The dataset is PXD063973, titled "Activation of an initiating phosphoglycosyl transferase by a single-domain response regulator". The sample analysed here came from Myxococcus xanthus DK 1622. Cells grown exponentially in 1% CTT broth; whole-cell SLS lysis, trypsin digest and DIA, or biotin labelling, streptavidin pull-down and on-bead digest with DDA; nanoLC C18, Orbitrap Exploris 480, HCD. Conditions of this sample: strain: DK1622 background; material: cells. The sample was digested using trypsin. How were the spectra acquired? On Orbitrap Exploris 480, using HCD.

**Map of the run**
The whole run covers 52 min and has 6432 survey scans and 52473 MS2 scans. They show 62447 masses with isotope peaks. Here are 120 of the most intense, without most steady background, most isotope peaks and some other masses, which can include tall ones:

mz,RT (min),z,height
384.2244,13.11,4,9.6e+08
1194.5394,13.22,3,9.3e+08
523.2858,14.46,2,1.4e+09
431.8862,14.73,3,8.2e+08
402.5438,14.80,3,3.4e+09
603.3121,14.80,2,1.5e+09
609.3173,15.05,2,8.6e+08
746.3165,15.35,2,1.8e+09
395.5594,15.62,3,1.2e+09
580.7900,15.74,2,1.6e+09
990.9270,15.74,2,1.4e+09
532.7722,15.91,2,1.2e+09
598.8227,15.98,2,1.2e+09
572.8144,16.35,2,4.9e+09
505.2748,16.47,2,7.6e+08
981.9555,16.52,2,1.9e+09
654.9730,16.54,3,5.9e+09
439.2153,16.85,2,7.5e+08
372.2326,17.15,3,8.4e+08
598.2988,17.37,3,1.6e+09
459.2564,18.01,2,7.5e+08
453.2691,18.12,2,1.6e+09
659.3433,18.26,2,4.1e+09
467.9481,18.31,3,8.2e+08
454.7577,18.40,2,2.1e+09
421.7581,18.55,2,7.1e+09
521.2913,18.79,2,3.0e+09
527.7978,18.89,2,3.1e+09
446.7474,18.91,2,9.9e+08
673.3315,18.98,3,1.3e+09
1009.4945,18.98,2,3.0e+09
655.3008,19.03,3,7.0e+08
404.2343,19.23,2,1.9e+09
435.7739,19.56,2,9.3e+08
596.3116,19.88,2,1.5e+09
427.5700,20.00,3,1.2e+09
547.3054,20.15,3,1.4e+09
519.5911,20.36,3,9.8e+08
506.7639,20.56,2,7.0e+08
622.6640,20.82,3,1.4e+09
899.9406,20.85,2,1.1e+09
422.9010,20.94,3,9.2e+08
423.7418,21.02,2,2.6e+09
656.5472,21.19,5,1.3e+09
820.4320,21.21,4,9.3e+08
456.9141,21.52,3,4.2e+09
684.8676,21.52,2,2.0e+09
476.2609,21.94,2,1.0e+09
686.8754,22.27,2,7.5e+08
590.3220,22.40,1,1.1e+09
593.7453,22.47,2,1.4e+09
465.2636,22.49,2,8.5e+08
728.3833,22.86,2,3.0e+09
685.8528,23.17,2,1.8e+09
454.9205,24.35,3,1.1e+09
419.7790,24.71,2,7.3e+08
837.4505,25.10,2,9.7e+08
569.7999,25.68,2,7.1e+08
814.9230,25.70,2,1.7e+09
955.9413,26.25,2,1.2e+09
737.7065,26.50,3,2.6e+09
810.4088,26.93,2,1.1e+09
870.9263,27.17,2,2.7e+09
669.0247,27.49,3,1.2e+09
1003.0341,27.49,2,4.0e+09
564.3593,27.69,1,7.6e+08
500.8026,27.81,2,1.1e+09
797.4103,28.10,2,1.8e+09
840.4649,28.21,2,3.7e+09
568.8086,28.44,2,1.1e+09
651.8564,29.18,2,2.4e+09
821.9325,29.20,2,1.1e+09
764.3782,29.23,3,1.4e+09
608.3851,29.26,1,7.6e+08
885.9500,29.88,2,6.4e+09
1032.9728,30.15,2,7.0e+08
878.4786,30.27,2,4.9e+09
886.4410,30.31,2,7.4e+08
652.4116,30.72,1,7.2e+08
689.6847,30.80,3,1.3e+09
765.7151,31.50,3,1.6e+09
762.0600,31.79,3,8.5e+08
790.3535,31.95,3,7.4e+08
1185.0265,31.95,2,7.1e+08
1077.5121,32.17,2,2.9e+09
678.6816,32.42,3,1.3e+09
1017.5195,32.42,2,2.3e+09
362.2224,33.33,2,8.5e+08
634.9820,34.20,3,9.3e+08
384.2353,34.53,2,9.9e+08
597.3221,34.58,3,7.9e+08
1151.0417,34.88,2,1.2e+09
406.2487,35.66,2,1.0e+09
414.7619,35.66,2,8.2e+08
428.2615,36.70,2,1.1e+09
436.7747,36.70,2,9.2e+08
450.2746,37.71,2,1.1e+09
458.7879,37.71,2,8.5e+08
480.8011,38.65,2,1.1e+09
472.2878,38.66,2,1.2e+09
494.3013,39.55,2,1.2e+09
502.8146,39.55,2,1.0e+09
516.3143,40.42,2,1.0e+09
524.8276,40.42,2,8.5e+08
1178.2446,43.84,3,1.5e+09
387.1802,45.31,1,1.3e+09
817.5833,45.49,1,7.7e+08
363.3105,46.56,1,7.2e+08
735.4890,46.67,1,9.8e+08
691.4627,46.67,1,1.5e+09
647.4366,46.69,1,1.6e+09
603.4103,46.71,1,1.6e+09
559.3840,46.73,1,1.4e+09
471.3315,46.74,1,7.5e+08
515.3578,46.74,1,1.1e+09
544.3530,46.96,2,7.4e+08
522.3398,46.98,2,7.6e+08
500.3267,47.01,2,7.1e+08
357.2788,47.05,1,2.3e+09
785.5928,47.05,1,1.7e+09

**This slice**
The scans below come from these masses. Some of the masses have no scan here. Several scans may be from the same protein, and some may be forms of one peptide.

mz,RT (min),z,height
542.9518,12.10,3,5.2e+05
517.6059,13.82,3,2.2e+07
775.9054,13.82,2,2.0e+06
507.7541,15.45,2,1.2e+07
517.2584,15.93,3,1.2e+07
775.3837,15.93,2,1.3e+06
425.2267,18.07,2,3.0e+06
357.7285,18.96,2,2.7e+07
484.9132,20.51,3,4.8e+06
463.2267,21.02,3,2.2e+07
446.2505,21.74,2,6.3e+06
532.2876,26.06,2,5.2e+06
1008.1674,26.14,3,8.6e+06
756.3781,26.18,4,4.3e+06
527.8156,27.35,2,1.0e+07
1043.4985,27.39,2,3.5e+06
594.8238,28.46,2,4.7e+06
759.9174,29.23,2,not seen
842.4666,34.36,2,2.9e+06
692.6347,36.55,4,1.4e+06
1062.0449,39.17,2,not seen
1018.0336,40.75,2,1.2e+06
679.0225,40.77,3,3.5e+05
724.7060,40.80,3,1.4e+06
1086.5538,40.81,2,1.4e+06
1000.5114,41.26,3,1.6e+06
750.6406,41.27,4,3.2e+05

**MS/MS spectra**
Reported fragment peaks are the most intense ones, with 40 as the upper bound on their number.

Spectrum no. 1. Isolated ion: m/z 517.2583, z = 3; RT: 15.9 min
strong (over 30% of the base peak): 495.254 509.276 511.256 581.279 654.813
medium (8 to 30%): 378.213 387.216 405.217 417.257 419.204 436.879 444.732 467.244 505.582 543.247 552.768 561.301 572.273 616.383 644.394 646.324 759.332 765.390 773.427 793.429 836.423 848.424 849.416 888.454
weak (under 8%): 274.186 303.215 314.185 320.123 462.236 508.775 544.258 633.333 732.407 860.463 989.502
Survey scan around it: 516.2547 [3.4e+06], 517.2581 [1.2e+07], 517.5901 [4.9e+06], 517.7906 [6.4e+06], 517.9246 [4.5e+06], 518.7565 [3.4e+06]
ID: QLFGDTDEQVNKR (near certain, 99%)
Protein: Triosephosphate isomerase (tpiA, Q1D8I9)
Identified fragments:
* 581.279 = y(10)^2
* 654.813 = y(11)^2
* 511.256 = prec-H2O^3
* 495.254 = y(8)^2
* 552.768 = y(9)^2
* 417.257 = y(3)
* 759.332 = b(7)-H2O
* 387.216 = y(6)^2
* 773.427 = y(6)
* 888.454 = y(7)
* 378.213 = y(6)-H2O^2
* 436.879 = y(11)^3
* 572.273 = y(10)-H2O^2
* 444.732 = y(7)^2
* 314.185 = y(5)-NH3^2
* 320.123 = internal-FGD
* 544.258 = y(9)-NH3^2
* 303.215 = y(2)
* 989.502 = y(8)
Likely also present: RFDTLVQR, charge 2, m/z 517.79; its peaks: b(3) 419.204, b(5) 633.333, b(6) 732.407, b(7) 860.463

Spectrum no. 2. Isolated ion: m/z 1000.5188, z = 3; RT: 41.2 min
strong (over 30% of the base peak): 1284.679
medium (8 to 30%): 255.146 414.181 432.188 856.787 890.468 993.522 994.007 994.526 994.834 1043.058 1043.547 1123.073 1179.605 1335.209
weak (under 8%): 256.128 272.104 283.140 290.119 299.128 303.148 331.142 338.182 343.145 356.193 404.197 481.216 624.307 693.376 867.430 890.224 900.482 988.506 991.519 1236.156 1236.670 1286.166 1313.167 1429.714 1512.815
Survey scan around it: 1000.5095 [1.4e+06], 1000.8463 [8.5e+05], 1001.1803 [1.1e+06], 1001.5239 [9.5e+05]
ID: AAGMTPIIC[+57.0215]VGETLAEREANQTLAVVER (very likely, 90%)
Protein: Triosephosphate isomerase (tpiA, Q1D8I9)
Identified fragments:
* 1284.679 = y(23)^2
* 1123.073 = y(20)^2
* 1179.605 = y(21)^2
* 1335.209 = y(24)^2
* 994.526 = prec-H2O^3
* 994.834 = prec-NH3^3
* 993.522 = y(18)^2
* 432.188 = b(5)
* 414.181 = b(5)-H2O
* 1043.058 = y(19)^2
* 1236.156 = y(22)^2
* 404.197 = a(5)
* 303.148 = a(4)
* 900.482 = y(16)^2
* 693.376 = y(12)^2
* 290.119 = internal-GMT
* 624.307 = b(7)-H2O
* 331.142 = b(4)

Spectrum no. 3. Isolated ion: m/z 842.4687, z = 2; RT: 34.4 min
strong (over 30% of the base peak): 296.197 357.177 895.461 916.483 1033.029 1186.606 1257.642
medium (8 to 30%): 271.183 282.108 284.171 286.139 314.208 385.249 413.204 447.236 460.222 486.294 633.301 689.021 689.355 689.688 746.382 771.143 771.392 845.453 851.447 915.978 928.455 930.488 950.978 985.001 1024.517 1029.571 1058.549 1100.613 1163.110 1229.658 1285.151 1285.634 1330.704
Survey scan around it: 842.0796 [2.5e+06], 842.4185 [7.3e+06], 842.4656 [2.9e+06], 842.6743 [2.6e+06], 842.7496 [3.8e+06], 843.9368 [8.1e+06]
ID: LSLIAGAQDALDAANLK (very likely, 90%)
Protein: CobQ/CobB/MinD/ParA nucleotide binding domain protein (MXAN_3348, Q1D727)
Identified fragments:
* 1257.642 = y(13)
* 1186.606 = y(12)
* 296.197 = b(3)-H2O
* 1058.549 = y(10)
* 314.208 = b(3)
* 930.488 = y(9)

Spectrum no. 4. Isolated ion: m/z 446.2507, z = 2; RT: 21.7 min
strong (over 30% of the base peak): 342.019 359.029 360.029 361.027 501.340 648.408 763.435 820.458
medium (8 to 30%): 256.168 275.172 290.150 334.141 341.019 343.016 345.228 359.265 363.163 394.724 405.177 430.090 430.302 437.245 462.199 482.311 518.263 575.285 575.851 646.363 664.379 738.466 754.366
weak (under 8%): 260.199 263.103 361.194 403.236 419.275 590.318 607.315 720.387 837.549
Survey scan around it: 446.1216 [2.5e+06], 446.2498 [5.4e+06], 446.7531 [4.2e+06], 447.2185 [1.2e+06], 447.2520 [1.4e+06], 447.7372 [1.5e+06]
ID: AGDFAAIVK (near certain, 99%)
Protein: Triosephosphate isomerase (tpiA, Q1D8I9)
Identified fragments:
* 820.458 = y(8)
* 501.340 = y(5)
* 648.408 = y(6)
* 763.435 = y(7)
* 430.302 = y(4)
* 405.177 = internal-DFAA
* 462.199 = b(5)
* 359.265 = y(3)
* 290.150 = internal-FAA
* 256.168 = internal-AAI
* 437.245 = prec-H2O^2
* 334.141 = internal-DFA
* 403.236 = internal-FAAI

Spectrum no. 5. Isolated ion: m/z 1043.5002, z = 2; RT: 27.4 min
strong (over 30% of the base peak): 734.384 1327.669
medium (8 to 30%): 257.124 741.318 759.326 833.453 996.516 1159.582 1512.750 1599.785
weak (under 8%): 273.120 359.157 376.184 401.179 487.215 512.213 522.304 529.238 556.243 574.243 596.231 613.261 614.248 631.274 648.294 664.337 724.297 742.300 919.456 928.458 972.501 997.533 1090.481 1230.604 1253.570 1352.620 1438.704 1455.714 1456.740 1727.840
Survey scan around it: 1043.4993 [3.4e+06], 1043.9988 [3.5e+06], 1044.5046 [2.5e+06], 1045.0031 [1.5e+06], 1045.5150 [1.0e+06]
ID: TEQQSGQPAYYVPDYLAR (near certain, 99%)
Protein: CoA binding domain protein (MXAN_1966, Q1DAX2)
Identified fragments:
* 1327.669 = y(11)
* 734.384 = y(6)
* 996.516 = y(8)
* 833.453 = y(7)
* 1599.785 = y(14)
* 759.326 = b(7)
* 1512.750 = y(13)
* 1159.582 = y(9)
* 741.318 = b(7)-H2O
* 257.124 = internal-QQ
* 359.157 = b(3)
* 522.304 = y(4)
* 487.215 = b(4)
* 574.243 = b(5)
* 742.300 = b(7)-NH3
* 1230.604 = y(10)
* 401.179 = internal-QQSG
* 1455.714 = y(12)
* 1352.620 = b(12)
* 631.274 = b(6)
* 273.120 = internal-QSG
* 928.458 = y(16)^2
* 613.261 = b(6)-H2O
* 1727.840 = y(15)
* 556.243 = b(5)-H2O
* 1090.481 = b(10)
* 919.456 = y(16)-H2O^2
* 1438.704 = y(12)-NH3
* 664.337 = y(11)^2
* 614.248 = b(6)-NH3

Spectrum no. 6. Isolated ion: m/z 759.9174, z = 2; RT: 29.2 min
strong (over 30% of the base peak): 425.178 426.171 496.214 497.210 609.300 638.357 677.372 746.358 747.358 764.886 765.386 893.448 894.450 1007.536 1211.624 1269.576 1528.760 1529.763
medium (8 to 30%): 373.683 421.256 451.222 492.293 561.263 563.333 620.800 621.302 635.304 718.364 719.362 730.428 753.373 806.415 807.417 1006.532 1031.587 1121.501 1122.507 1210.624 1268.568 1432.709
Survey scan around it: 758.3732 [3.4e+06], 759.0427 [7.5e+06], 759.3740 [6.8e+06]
ID: ATAPFSTLAQVSAVR (toss-up, 60%)
Protein: Uncharacterized protein (MXAN_1651, Q1DBS0), if the peptide is right
Identified fragments:
* 638.357 = y(12)^2
* 730.428 = y(7)
* 1031.587 = y(10)

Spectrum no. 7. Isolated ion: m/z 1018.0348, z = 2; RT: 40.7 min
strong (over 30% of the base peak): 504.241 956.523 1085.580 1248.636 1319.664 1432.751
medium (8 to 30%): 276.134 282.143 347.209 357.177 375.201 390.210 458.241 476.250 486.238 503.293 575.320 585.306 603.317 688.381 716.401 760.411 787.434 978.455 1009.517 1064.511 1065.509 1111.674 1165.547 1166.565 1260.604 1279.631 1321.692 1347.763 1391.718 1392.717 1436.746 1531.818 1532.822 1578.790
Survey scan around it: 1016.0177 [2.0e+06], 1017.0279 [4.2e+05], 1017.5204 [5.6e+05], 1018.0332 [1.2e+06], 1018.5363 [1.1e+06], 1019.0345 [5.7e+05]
ID: EVAGFVLAYEPVWAIGTGR (near certain, 99%)
Protein: Triosephosphate isomerase (tpiA, Q1D8I9)
Identified fragments:
* 1248.636 = y(11)
* 1432.751 = y(13)
* 1319.664 = y(12)
* 956.523 = y(9)
* 1085.580 = y(10)
* 504.241 = b(5)
* 1532.822 = y(14)+i
* 1531.818 = y(14)
* 603.317 = b(6)
* 390.210 = y(4)
* 476.250 = a(5)
* 575.320 = a(6)
* 486.238 = b(5)-H2O
* 1009.517 = prec-NH3^2
* 375.201 = internal-VAGF
* 585.306 = b(6)-H2O
* 760.411 = y(7)
* 357.177 = b(4)
* 716.401 = b(7)
* 276.134 = internal-AGF
* 503.293 = y(5)
* 282.143 = b(3)-H2O
* 787.434 = b(8)

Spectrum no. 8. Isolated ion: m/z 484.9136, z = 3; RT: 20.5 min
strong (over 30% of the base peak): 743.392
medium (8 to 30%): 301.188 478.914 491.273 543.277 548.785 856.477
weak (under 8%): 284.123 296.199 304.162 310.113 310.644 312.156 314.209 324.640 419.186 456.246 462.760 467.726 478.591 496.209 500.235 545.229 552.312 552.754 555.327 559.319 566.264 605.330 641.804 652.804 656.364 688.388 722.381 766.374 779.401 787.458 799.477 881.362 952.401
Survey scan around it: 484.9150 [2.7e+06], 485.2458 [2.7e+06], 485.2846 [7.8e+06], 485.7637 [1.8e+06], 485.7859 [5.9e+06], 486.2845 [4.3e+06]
ID: QDIDGHVDELIAK (near certain, 99%)
Protein: CoA binding domain protein (MXAN_1966, Q1DAX2)
Identified fragments:
* 548.785 = y(10)^2
* 478.914 = prec-H2O^3
* 491.273 = y(9)^2
* 787.458 = y(7)
* 688.388 = y(6)
* 496.209 = b(9)-H2O^2
* 462.760 = y(8)^2
* 324.640 = b(6)-H2O^2
* 605.330 = y(11)^2
* 314.209 = y(3)-NH3
* 552.754 = b(10)-H2O^2
* 310.113 = internal-DGH

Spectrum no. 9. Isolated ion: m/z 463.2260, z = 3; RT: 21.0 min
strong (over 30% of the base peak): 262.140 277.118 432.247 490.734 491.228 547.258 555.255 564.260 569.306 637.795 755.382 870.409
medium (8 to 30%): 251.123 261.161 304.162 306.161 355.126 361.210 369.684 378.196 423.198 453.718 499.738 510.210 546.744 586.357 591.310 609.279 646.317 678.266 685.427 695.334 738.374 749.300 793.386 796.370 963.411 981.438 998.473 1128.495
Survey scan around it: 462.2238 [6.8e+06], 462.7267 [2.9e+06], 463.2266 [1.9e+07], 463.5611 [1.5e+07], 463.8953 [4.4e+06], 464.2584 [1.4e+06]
ID: LFEQDWHAVDK (near certain, 99%)
Protein: Uncharacterized protein (MXAN_6084, Q1CZF4)
Identified fragments:
* 555.255 = b(9)-NH3^2
* 637.795 = y(10)^2
* 491.228 = y(8)-NH3^2
* 262.140 = y(2)
* 870.409 = y(7)
* 432.247 = y(4)
* 569.306 = y(5)
* 564.260 = y(9)^2
* 755.382 = y(6)
* 490.734 = y(8)-H2O^2
* 277.118 = internal-FE
* 998.473 = y(8)
* 981.438 = y(8)-NH3
* 499.738 = y(8)^2
* 261.161 = b(2)
* 378.196 = y(6)^2
* 361.210 = y(3)
* 423.198 = internal-HAVD
* 369.684 = y(6)-NH3^2
* 510.210 = internal-DWHA

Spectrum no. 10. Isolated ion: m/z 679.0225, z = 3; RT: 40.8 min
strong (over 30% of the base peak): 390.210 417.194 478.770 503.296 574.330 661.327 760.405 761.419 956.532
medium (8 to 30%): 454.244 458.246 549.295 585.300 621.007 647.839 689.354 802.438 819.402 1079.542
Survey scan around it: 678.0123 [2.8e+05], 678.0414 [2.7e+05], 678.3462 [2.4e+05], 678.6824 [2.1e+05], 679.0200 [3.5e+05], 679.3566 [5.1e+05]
Same neutral mass as scan 7, in a different charge state and at about the same time. Shared peaks include that scan's y(4), y(5), y(7) and y(9).
ID: EVAGFVLAYEPVWAIGTGR (very likely, 90%)
Protein: Triosephosphate isomerase (tpiA, Q1D8I9)
Identified fragments:
* 956.532 = y(9)
* 760.405 = y(7)
* 503.296 = y(5)
* 574.330 = y(6)
* 390.210 = y(4)
* 478.770 = y(9)^2
* 1079.542 = b(10)
* 454.244 = internal-PVWA
* 585.300 = b(6)-H2O

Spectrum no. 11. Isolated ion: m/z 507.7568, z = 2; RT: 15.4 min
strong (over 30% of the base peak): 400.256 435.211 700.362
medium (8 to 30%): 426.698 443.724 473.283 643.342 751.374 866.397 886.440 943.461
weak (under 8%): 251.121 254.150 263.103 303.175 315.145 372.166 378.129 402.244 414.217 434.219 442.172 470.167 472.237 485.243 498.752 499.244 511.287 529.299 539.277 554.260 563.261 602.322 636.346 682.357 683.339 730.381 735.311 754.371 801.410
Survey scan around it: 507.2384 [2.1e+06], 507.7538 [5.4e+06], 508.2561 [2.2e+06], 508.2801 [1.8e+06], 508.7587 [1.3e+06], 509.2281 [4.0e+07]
ID: AGWGNEPGVK (very likely, 90%)
Protein: Uncharacterized protein (MXAN_6084, Q1CZF4)
Identified fragments:
* 700.362 = y(7)
* 400.256 = y(4)
* 435.211 = y(8)-NH3^2
* 643.342 = y(6)
* 443.724 = y(8)^2
* 886.440 = y(8)
* 943.461 = y(9)
* 315.145 = b(3)
* 372.166 = b(4)
* 529.299 = y(5)
* 511.287 = y(5)-H2O
* 472.237 = y(9)^2
* 499.244 = prec-NH3^2
* 683.339 = y(7)-NH3
* 254.150 = internal-PGV
* 498.752 = prec-H2O^2
* 682.357 = y(7)-H2O

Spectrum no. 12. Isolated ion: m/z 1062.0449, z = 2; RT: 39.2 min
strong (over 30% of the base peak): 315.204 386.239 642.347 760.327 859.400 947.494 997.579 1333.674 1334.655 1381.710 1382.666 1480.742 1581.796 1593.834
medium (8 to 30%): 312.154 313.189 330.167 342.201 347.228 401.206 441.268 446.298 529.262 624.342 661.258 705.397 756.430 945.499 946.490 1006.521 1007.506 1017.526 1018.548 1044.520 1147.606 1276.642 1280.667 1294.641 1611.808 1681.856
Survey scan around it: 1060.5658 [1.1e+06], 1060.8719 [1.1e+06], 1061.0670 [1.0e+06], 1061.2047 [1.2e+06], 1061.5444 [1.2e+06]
ID: ESLAQLFGEEELAC[+57.0215]VVVTK isolated at M+1 (near certain, 99%)
Protein: HPr kinase/phosphorylase (hprK, Q1CY36)
Identified fragments:
* 1333.674 = y(12)
* 1480.742 = y(13)
* 1593.834 = y(14)
* 642.347 = b(6)
* 624.342 = b(6)-H2O
* 1018.548 = y(9)
* 347.228 = y(3)
* 1276.642 = y(11)
* 401.206 = b(4)
* 330.167 = b(3)
* 446.298 = y(4)
* 705.397 = y(6)
* 1147.606 = y(10)
* 312.154 = b(3)-H2O
* 529.262 = b(5)
* 313.189 = internal-LAQ

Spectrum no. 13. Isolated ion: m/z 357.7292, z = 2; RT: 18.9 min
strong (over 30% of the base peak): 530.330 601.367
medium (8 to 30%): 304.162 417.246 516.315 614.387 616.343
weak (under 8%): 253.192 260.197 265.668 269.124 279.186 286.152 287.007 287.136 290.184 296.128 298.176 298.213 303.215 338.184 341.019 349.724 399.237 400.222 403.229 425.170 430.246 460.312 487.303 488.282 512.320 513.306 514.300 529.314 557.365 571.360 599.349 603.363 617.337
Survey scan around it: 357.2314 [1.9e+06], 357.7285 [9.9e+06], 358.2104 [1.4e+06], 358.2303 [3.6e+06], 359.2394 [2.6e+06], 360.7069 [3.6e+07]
ID: no peptide assigned

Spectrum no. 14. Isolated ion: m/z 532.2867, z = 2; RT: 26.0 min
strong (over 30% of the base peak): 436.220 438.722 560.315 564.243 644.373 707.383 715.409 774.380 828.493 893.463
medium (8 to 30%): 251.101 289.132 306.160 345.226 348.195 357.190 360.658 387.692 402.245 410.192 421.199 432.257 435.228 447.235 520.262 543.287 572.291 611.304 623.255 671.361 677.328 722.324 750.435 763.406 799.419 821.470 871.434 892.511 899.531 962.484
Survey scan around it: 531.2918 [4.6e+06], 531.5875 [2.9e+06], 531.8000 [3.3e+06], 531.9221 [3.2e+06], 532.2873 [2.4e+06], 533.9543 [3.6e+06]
ID: AVWFQSGIR (very likely, 95%)
Protein: CoA binding domain protein (MXAN_1966, Q1DAX2)
Identified fragments:
* 707.383 = y(6)
* 893.463 = y(7)
* 560.315 = y(5)
* 438.722 = y(7)-NH3^2
* 432.257 = y(4)
* 447.235 = y(7)^2
* 357.190 = b(3)
* 345.226 = y(3)
* 543.287 = y(5)-NH3
Likely also present: DLFSTAYQVHPYR, charge 3, m/z 532.93; its peaks: y(4) 572.291, y(5) 671.361, y(6) 799.419, y(7) 962.484

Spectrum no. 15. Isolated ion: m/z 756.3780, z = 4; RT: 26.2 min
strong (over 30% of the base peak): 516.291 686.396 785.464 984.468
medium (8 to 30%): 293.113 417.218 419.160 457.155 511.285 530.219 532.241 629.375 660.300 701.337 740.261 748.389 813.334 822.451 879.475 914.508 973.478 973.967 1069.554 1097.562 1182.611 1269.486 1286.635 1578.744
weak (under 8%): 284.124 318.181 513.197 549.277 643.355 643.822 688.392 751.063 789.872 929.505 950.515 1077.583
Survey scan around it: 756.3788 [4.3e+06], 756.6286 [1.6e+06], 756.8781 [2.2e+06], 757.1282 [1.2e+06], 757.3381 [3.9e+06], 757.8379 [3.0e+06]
ID: TMADIQPEGPPPRPAAMGQYEVGIVNQR (very likely, 90%)
Protein: Uncharacterized protein (MXAN_6084, Q1CZF4)
Identified fragments:
* 686.396 = y(6)
* 785.464 = y(7)
* 516.291 = y(4)
* 914.508 = y(8)
* 417.218 = y(3)
* 419.160 = b(4)
* 629.375 = y(5)
* 660.300 = b(6)
* 293.113 = internal-YE
* 973.478 = b(19)^2
* 532.241 = b(5)
* 1077.583 = y(9)
* 284.124 = internal-PEG
Likely also present: NAGSAEPGEPEDDLL, charge 2, m/z 757.33; its peaks: b(6) 530.219, y(6) 701.337, b(9) 813.334, b(13) 1269.486

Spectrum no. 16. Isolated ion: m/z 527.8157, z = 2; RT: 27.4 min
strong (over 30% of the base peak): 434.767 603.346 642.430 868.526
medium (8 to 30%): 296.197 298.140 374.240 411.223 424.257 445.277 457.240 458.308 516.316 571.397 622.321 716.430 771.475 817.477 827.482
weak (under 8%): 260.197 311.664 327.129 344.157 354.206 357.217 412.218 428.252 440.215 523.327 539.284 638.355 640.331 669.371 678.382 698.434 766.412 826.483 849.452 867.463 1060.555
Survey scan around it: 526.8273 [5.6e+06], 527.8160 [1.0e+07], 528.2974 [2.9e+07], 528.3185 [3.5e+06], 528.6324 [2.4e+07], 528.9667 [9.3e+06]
ID: SVPEALALVR (near certain, 99%)
Protein: Triosephosphate isomerase (tpiA, Q1D8I9)
Identified fragments:
* 434.767 = y(8)^2
* 642.430 = y(6)
* 868.526 = y(8)
* 411.223 = internal-PEAL
* 771.475 = y(7)
* 298.140 = internal-PEA
* 458.308 = y(4)
* 571.397 = y(5)
Likely also present: LNPVVDQTLSAANLK, charge 3, m/z 528.30; its peaks: y(2) 260.197, y(3) 374.240, b(4) 424.257, y(4) 445.277, y(5) 516.316, b(5) 523.327, y(6) 603.346, b(6) 638.355, y(7) 716.430, b(7) 766.412, y(8) 817.477, b(8) 867.463

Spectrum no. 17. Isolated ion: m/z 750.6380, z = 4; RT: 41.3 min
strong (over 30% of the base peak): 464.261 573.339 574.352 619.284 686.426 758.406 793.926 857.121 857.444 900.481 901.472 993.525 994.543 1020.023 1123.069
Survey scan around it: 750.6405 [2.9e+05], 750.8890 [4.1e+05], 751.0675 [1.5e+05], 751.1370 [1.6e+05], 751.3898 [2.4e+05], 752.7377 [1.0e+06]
The same neutral mass as scan 2, at another charge and at about the same time. Shared peaks include scan 2's y(16)^2, y(18)^2 and y(20)^2.
ID: AAGMTPIIC[+57.0215]VGETLAEREANQTLAVVER (toss-up, 60%)
Protein: Triosephosphate isomerase (tpiA, Q1D8I9), if the peptide is right
Identified fragments:
* 573.339 = y(5)
* 993.525 = y(18)^2
* 900.481 = y(16)^2
* 1123.069 = y(20)^2
* 686.426 = y(6)

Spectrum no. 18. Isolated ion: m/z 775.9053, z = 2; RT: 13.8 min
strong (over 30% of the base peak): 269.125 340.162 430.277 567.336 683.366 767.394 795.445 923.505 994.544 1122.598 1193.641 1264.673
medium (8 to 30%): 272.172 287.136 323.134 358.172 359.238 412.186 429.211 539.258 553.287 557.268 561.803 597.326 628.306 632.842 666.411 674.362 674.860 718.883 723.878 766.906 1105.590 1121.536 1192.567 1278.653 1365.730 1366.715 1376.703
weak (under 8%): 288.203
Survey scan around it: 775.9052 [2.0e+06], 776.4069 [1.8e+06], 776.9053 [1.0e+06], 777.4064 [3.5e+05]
ID: NATAAQAQEVHAAIR (near certain, 99%)
Protein: Triosephosphate isomerase (tpiA, Q1D8I9)
Identified fragments:
* 994.544 = y(9)
* 1122.598 = y(10)
* 1193.641 = y(11)
* 923.505 = y(8)
* 683.366 = y(13)^2
* 1264.673 = y(12)
* 567.336 = y(5)
* 340.162 = b(4)-H2O
* 767.394 = prec-NH3^2
* 269.125 = b(3)-H2O
* 795.445 = y(7)
* 430.277 = y(4)
* 666.411 = y(6)
* 766.906 = prec-H2O^2
* 632.842 = y(12)^2
* 597.326 = y(11)^2
* 429.211 = b(5)
* 359.238 = y(3)
* 287.136 = b(3)
* 358.172 = b(4)
* 1365.730 = y(13)
* 718.883 = y(14)^2
* 1121.536 = b(11)
* 674.860 = y(13)-H2O^2+i
* 628.306 = b(7)
* 561.803 = y(10)^2
* 557.268 = b(6)
* 412.186 = b(5)-NH3
* 674.362 = y(13)-H2O^2
* 553.287 = y(10)-NH3^2
* 1192.567 = b(12)
* 1376.703 = b(14)
* 539.258 = b(6)-H2O
* 288.203 = y(2)

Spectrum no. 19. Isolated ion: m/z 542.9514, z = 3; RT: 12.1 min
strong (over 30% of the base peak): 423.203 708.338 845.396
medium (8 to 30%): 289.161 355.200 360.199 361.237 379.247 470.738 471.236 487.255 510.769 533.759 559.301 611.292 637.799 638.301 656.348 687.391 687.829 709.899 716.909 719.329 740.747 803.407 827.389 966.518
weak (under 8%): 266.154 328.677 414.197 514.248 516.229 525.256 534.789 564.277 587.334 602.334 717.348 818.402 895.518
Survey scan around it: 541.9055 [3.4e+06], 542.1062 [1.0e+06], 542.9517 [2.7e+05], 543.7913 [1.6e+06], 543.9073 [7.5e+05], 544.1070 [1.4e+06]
ID: none found

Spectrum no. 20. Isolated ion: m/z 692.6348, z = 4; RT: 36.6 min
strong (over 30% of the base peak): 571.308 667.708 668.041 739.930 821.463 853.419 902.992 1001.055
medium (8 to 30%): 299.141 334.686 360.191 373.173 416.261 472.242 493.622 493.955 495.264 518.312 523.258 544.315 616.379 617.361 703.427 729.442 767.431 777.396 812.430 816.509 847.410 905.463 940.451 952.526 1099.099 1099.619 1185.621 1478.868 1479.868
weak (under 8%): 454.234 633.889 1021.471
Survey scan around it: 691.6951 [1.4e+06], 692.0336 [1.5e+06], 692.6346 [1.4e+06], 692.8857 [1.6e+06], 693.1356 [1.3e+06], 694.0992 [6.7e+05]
ID: SGVEVVPVPVYYPDVTHILGKPVFR (near certain, 99%)
Protein: CoA binding domain protein (MXAN_1966, Q1DAX2)
Identified fragments:
* 739.930 = y(13)^2
* 902.992 = y(15)^2
* 1001.055 = y(17)^2
* 668.041 = y(17)^3+i
* 821.463 = y(14)^2
* 571.308 = b(6)
* 667.708 = y(17)^3
* 472.242 = b(5)
* 360.191 = internal-PVY
* 952.526 = y(16)^2
* 767.431 = b(8)
* 816.509 = y(7)
* 373.173 = b(4)
* 703.427 = y(6)
* 1479.868 = y(13)+i
* 1478.868 = y(13)
* 518.312 = y(4)
* 493.955 = y(13)^3+i
* 493.622 = y(13)^3
* 523.258 = internal-PVYY
* 633.889 = y(11)^2
* 454.234 = b(5)-H2O

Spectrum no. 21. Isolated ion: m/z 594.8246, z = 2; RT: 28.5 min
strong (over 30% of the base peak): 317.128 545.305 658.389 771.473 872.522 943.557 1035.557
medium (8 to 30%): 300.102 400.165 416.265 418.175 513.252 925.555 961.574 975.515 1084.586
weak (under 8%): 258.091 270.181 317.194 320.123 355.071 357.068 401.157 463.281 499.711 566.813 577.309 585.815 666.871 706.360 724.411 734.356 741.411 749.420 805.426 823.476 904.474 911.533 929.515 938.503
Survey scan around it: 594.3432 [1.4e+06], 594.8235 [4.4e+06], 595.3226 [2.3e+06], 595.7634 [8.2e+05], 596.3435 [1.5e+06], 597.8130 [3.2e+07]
ID: NMATIIEVAAR (near certain, 99%)
Protein: HPr kinase/phosphorylase (hprK, Q1CY36)
Identified fragments:
* 943.557 = y(9)
* 872.522 = y(8)
* 658.389 = y(6)
* 771.473 = y(7)
* 545.305 = y(5)
* 317.128 = b(3)
* 400.165 = b(4)-H2O
* 416.265 = y(4)
* 418.175 = b(4)
* 925.555 = y(9)-H2O
* 513.252 = b(5)-H2O
* 300.102 = b(3)-NH3
* 585.815 = prec-H2O^2
* 317.194 = y(3)
* 463.281 = y(9)-H2O^2

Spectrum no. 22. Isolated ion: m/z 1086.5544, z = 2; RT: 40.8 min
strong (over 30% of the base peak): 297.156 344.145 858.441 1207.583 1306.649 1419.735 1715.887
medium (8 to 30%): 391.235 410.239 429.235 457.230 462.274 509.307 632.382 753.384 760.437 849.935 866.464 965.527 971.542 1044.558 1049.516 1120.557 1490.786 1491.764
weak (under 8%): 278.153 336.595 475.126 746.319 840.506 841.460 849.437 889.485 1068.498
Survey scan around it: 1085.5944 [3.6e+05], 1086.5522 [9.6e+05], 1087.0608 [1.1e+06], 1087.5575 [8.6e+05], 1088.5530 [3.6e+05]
ID: DLDIPQALVSAC[+57.0215]EGAGLALMK (near certain, 99%)
Protein: HPr kinase/phosphorylase (hprK, Q1CY36)
Identified fragments:
* 1715.887 = y(17)
* 858.441 = y(17)^2
* 344.145 = b(3)
* 1207.583 = y(12)
* 1306.649 = y(13)
* 1419.735 = y(14)
* 297.156 = internal-PQA
* 410.239 = internal-IPQA
* 1120.557 = y(11)
* 1490.786 = y(15)
* 509.307 = internal-PQALV
* 1049.516 = y(10)
* 753.384 = b(7)
* 632.382 = y(6)
* 457.230 = b(4)
* 462.274 = y(4)
* 760.437 = y(8)
* 391.235 = y(3)
* 429.235 = a(4)
* 965.527 = b(9)
* 866.464 = b(8)
* 849.935 = y(17)-NH3^2
* 849.437 = b(8)-NH3
* 889.485 = y(9)
* 278.153 = y(2)

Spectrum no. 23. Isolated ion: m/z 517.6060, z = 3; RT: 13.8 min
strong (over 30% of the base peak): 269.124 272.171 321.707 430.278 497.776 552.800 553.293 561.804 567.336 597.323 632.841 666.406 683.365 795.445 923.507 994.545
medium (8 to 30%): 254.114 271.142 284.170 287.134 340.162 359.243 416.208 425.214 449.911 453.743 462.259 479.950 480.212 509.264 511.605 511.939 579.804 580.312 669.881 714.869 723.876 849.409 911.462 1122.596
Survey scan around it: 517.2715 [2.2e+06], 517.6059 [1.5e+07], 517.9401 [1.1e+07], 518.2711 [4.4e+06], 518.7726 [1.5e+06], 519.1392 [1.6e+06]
The same neutral mass as scan 18, at another charge and at about the same time. Shared peaks include that scan's y(7), y(8), y(9), y(10), y(10)^2, y(11)^2, y(12)^2 and y(13)^2.
ID: NATAAQAQEVHAAIR (near certain, 99%)
Protein: Triosephosphate isomerase (tpiA, Q1D8I9)
Identified fragments:
* 597.323 = y(11)^2
* 567.336 = y(5)
* 632.841 = y(12)^2
* 994.545 = y(9)
* 553.293 = y(10)-NH3^2
* 683.365 = y(13)^2
* 497.776 = y(9)^2
* 923.507 = y(8)
* 795.445 = y(7)
* 430.278 = y(4)
* 561.804 = y(10)^2
* 666.406 = y(6)
* 552.800 = y(10)-H2O^2
* 269.124 = b(3)-H2O
* 271.142 = internal-AAQ
* 453.743 = y(8)-NH3^2
* 511.939 = prec-H2O^3+i
* 359.243 = y(3)
* 284.170 = y(5)^2
* 511.605 = prec-H2O^3
* 1122.596 = y(10)
* 462.259 = y(8)^2
* 287.134 = b(3)
* 340.162 = b(4)-H2O

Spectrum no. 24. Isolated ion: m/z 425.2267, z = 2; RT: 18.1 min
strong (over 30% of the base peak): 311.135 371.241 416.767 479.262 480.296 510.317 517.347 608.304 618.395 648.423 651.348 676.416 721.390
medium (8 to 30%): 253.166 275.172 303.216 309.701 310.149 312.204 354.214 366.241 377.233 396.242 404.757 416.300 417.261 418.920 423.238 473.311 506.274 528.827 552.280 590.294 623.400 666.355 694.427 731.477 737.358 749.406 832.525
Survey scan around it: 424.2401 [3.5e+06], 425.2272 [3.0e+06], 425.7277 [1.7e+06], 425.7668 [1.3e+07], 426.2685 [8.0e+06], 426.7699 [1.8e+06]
ID: GALEGFGAK (near certain, 99%)
Protein: Triosephosphate isomerase (tpiA, Q1D8I9)
Identified fragments:
* 608.304 = y(6)
* 479.262 = y(5)
* 721.390 = y(7)
* 590.294 = y(6)-H2O
* 275.172 = y(3)
Likely also present: QAQITLTTIKR, charge 3, m/z 424.93; its peaks: y(2) 303.216, y(3) 416.300, y(4) 517.347, y(5) 618.395, y(6) 731.477, y(7) 832.525

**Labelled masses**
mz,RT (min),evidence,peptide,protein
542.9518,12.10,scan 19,unknown,-
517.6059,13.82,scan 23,NATAAQAQEVHAAIR,tpiA
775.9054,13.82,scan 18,NATAAQAQEVHAAIR,tpiA
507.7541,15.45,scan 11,AGWGNEPGVK,Uncharacterized protein (Q1CZF4)
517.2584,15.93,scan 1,QLFGDTDEQVNKR,tpiA
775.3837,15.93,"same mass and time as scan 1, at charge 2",QLFGDTDEQVNKR,tpiA
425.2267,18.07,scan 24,GALEGFGAK,tpiA
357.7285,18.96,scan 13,unknown,-
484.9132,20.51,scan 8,QDIDGHVDELIAK,CoA binding domain protein (Q1DAX2)
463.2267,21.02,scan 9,LFEQDWHAVDK,Uncharacterized protein (Q1CZF4)
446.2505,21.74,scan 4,AGDFAAIVK,tpiA
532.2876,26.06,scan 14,AVWFQSGIR,CoA binding domain protein (Q1DAX2)
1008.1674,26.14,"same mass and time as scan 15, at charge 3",TMADIQPEGPPPRPAAMGQYEVGIVNQR,Uncharacterized protein (Q1CZF4)
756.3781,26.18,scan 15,TMADIQPEGPPPRPAAMGQYEVGIVNQR,Uncharacterized protein (Q1CZF4)
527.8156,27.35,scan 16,SVPEALALVR,tpiA
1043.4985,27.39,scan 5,TEQQSGQPAYYVPDYLAR,CoA binding domain protein (Q1DAX2)
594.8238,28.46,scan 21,NMATIIEVAAR,hprK
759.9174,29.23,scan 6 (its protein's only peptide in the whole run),ATAPFSTLAQVSAVR (uncertain),"Uncharacterized protein (Q1DBS0), if the peptide is right (rests on one peptide)"
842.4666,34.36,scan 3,LSLIAGAQDALDAANLK,CobQ/CobB/MinD/ParA nucleotide binding domain protein (Q1D727)
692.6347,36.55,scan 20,SGVEVVPVPVYYPDVTHILGKPVFR,CoA binding domain protein (Q1DAX2)
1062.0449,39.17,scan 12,ESLAQLFGEEELAC[+57.0215]VVVTK isolated at M+1,hprK
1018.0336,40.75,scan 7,EVAGFVLAYEPVWAIGTGR,tpiA
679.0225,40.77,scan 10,EVAGFVLAYEPVWAIGTGR,tpiA
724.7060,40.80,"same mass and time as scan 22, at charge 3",DLDIPQALVSAC[+57.0215]EGAGLALMK,hprK
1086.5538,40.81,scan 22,DLDIPQALVSAC[+57.0215]EGAGLALMK,hprK
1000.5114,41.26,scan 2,AAGMTPIIC[+57.0215]VGETLAEREANQTLAVVER,tpiA
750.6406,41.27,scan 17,AAGMTPIIC[+57.0215]VGETLAEREANQTLAVVER (uncertain),"tpiA, if the peptide is right"

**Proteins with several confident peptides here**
- Scans 1, 2, 4, 7, 10, 16, 18, 23 and 24: 7 peptides of Triosephosphate isomerase (tpiA, Q1D8I9). These scans cover residues 19-28, 105-117, 123-150, 154-196 and 245-253 of its 256 residues. Scan 17 may belong here too.
- Scans 5, 8, 14 and 20: 4 peptides of CoA binding domain protein (MXAN_1966, Q1DAX2). These scans cover residues 31-73, 92-104 and 108-116 of its 147 residues.
- Scans 9, 11 and 15: 3 peptides of Uncharacterized protein (MXAN_6084, Q1CZF4). These scans cover residues 56-94 and 104-113 of its 155 residues.
- Scans 12, 21 and 22: 3 peptides of HPr kinase/phosphorylase (hprK, Q1CY36). These scans cover residues 77-116 and 274-284 of its 321 residues.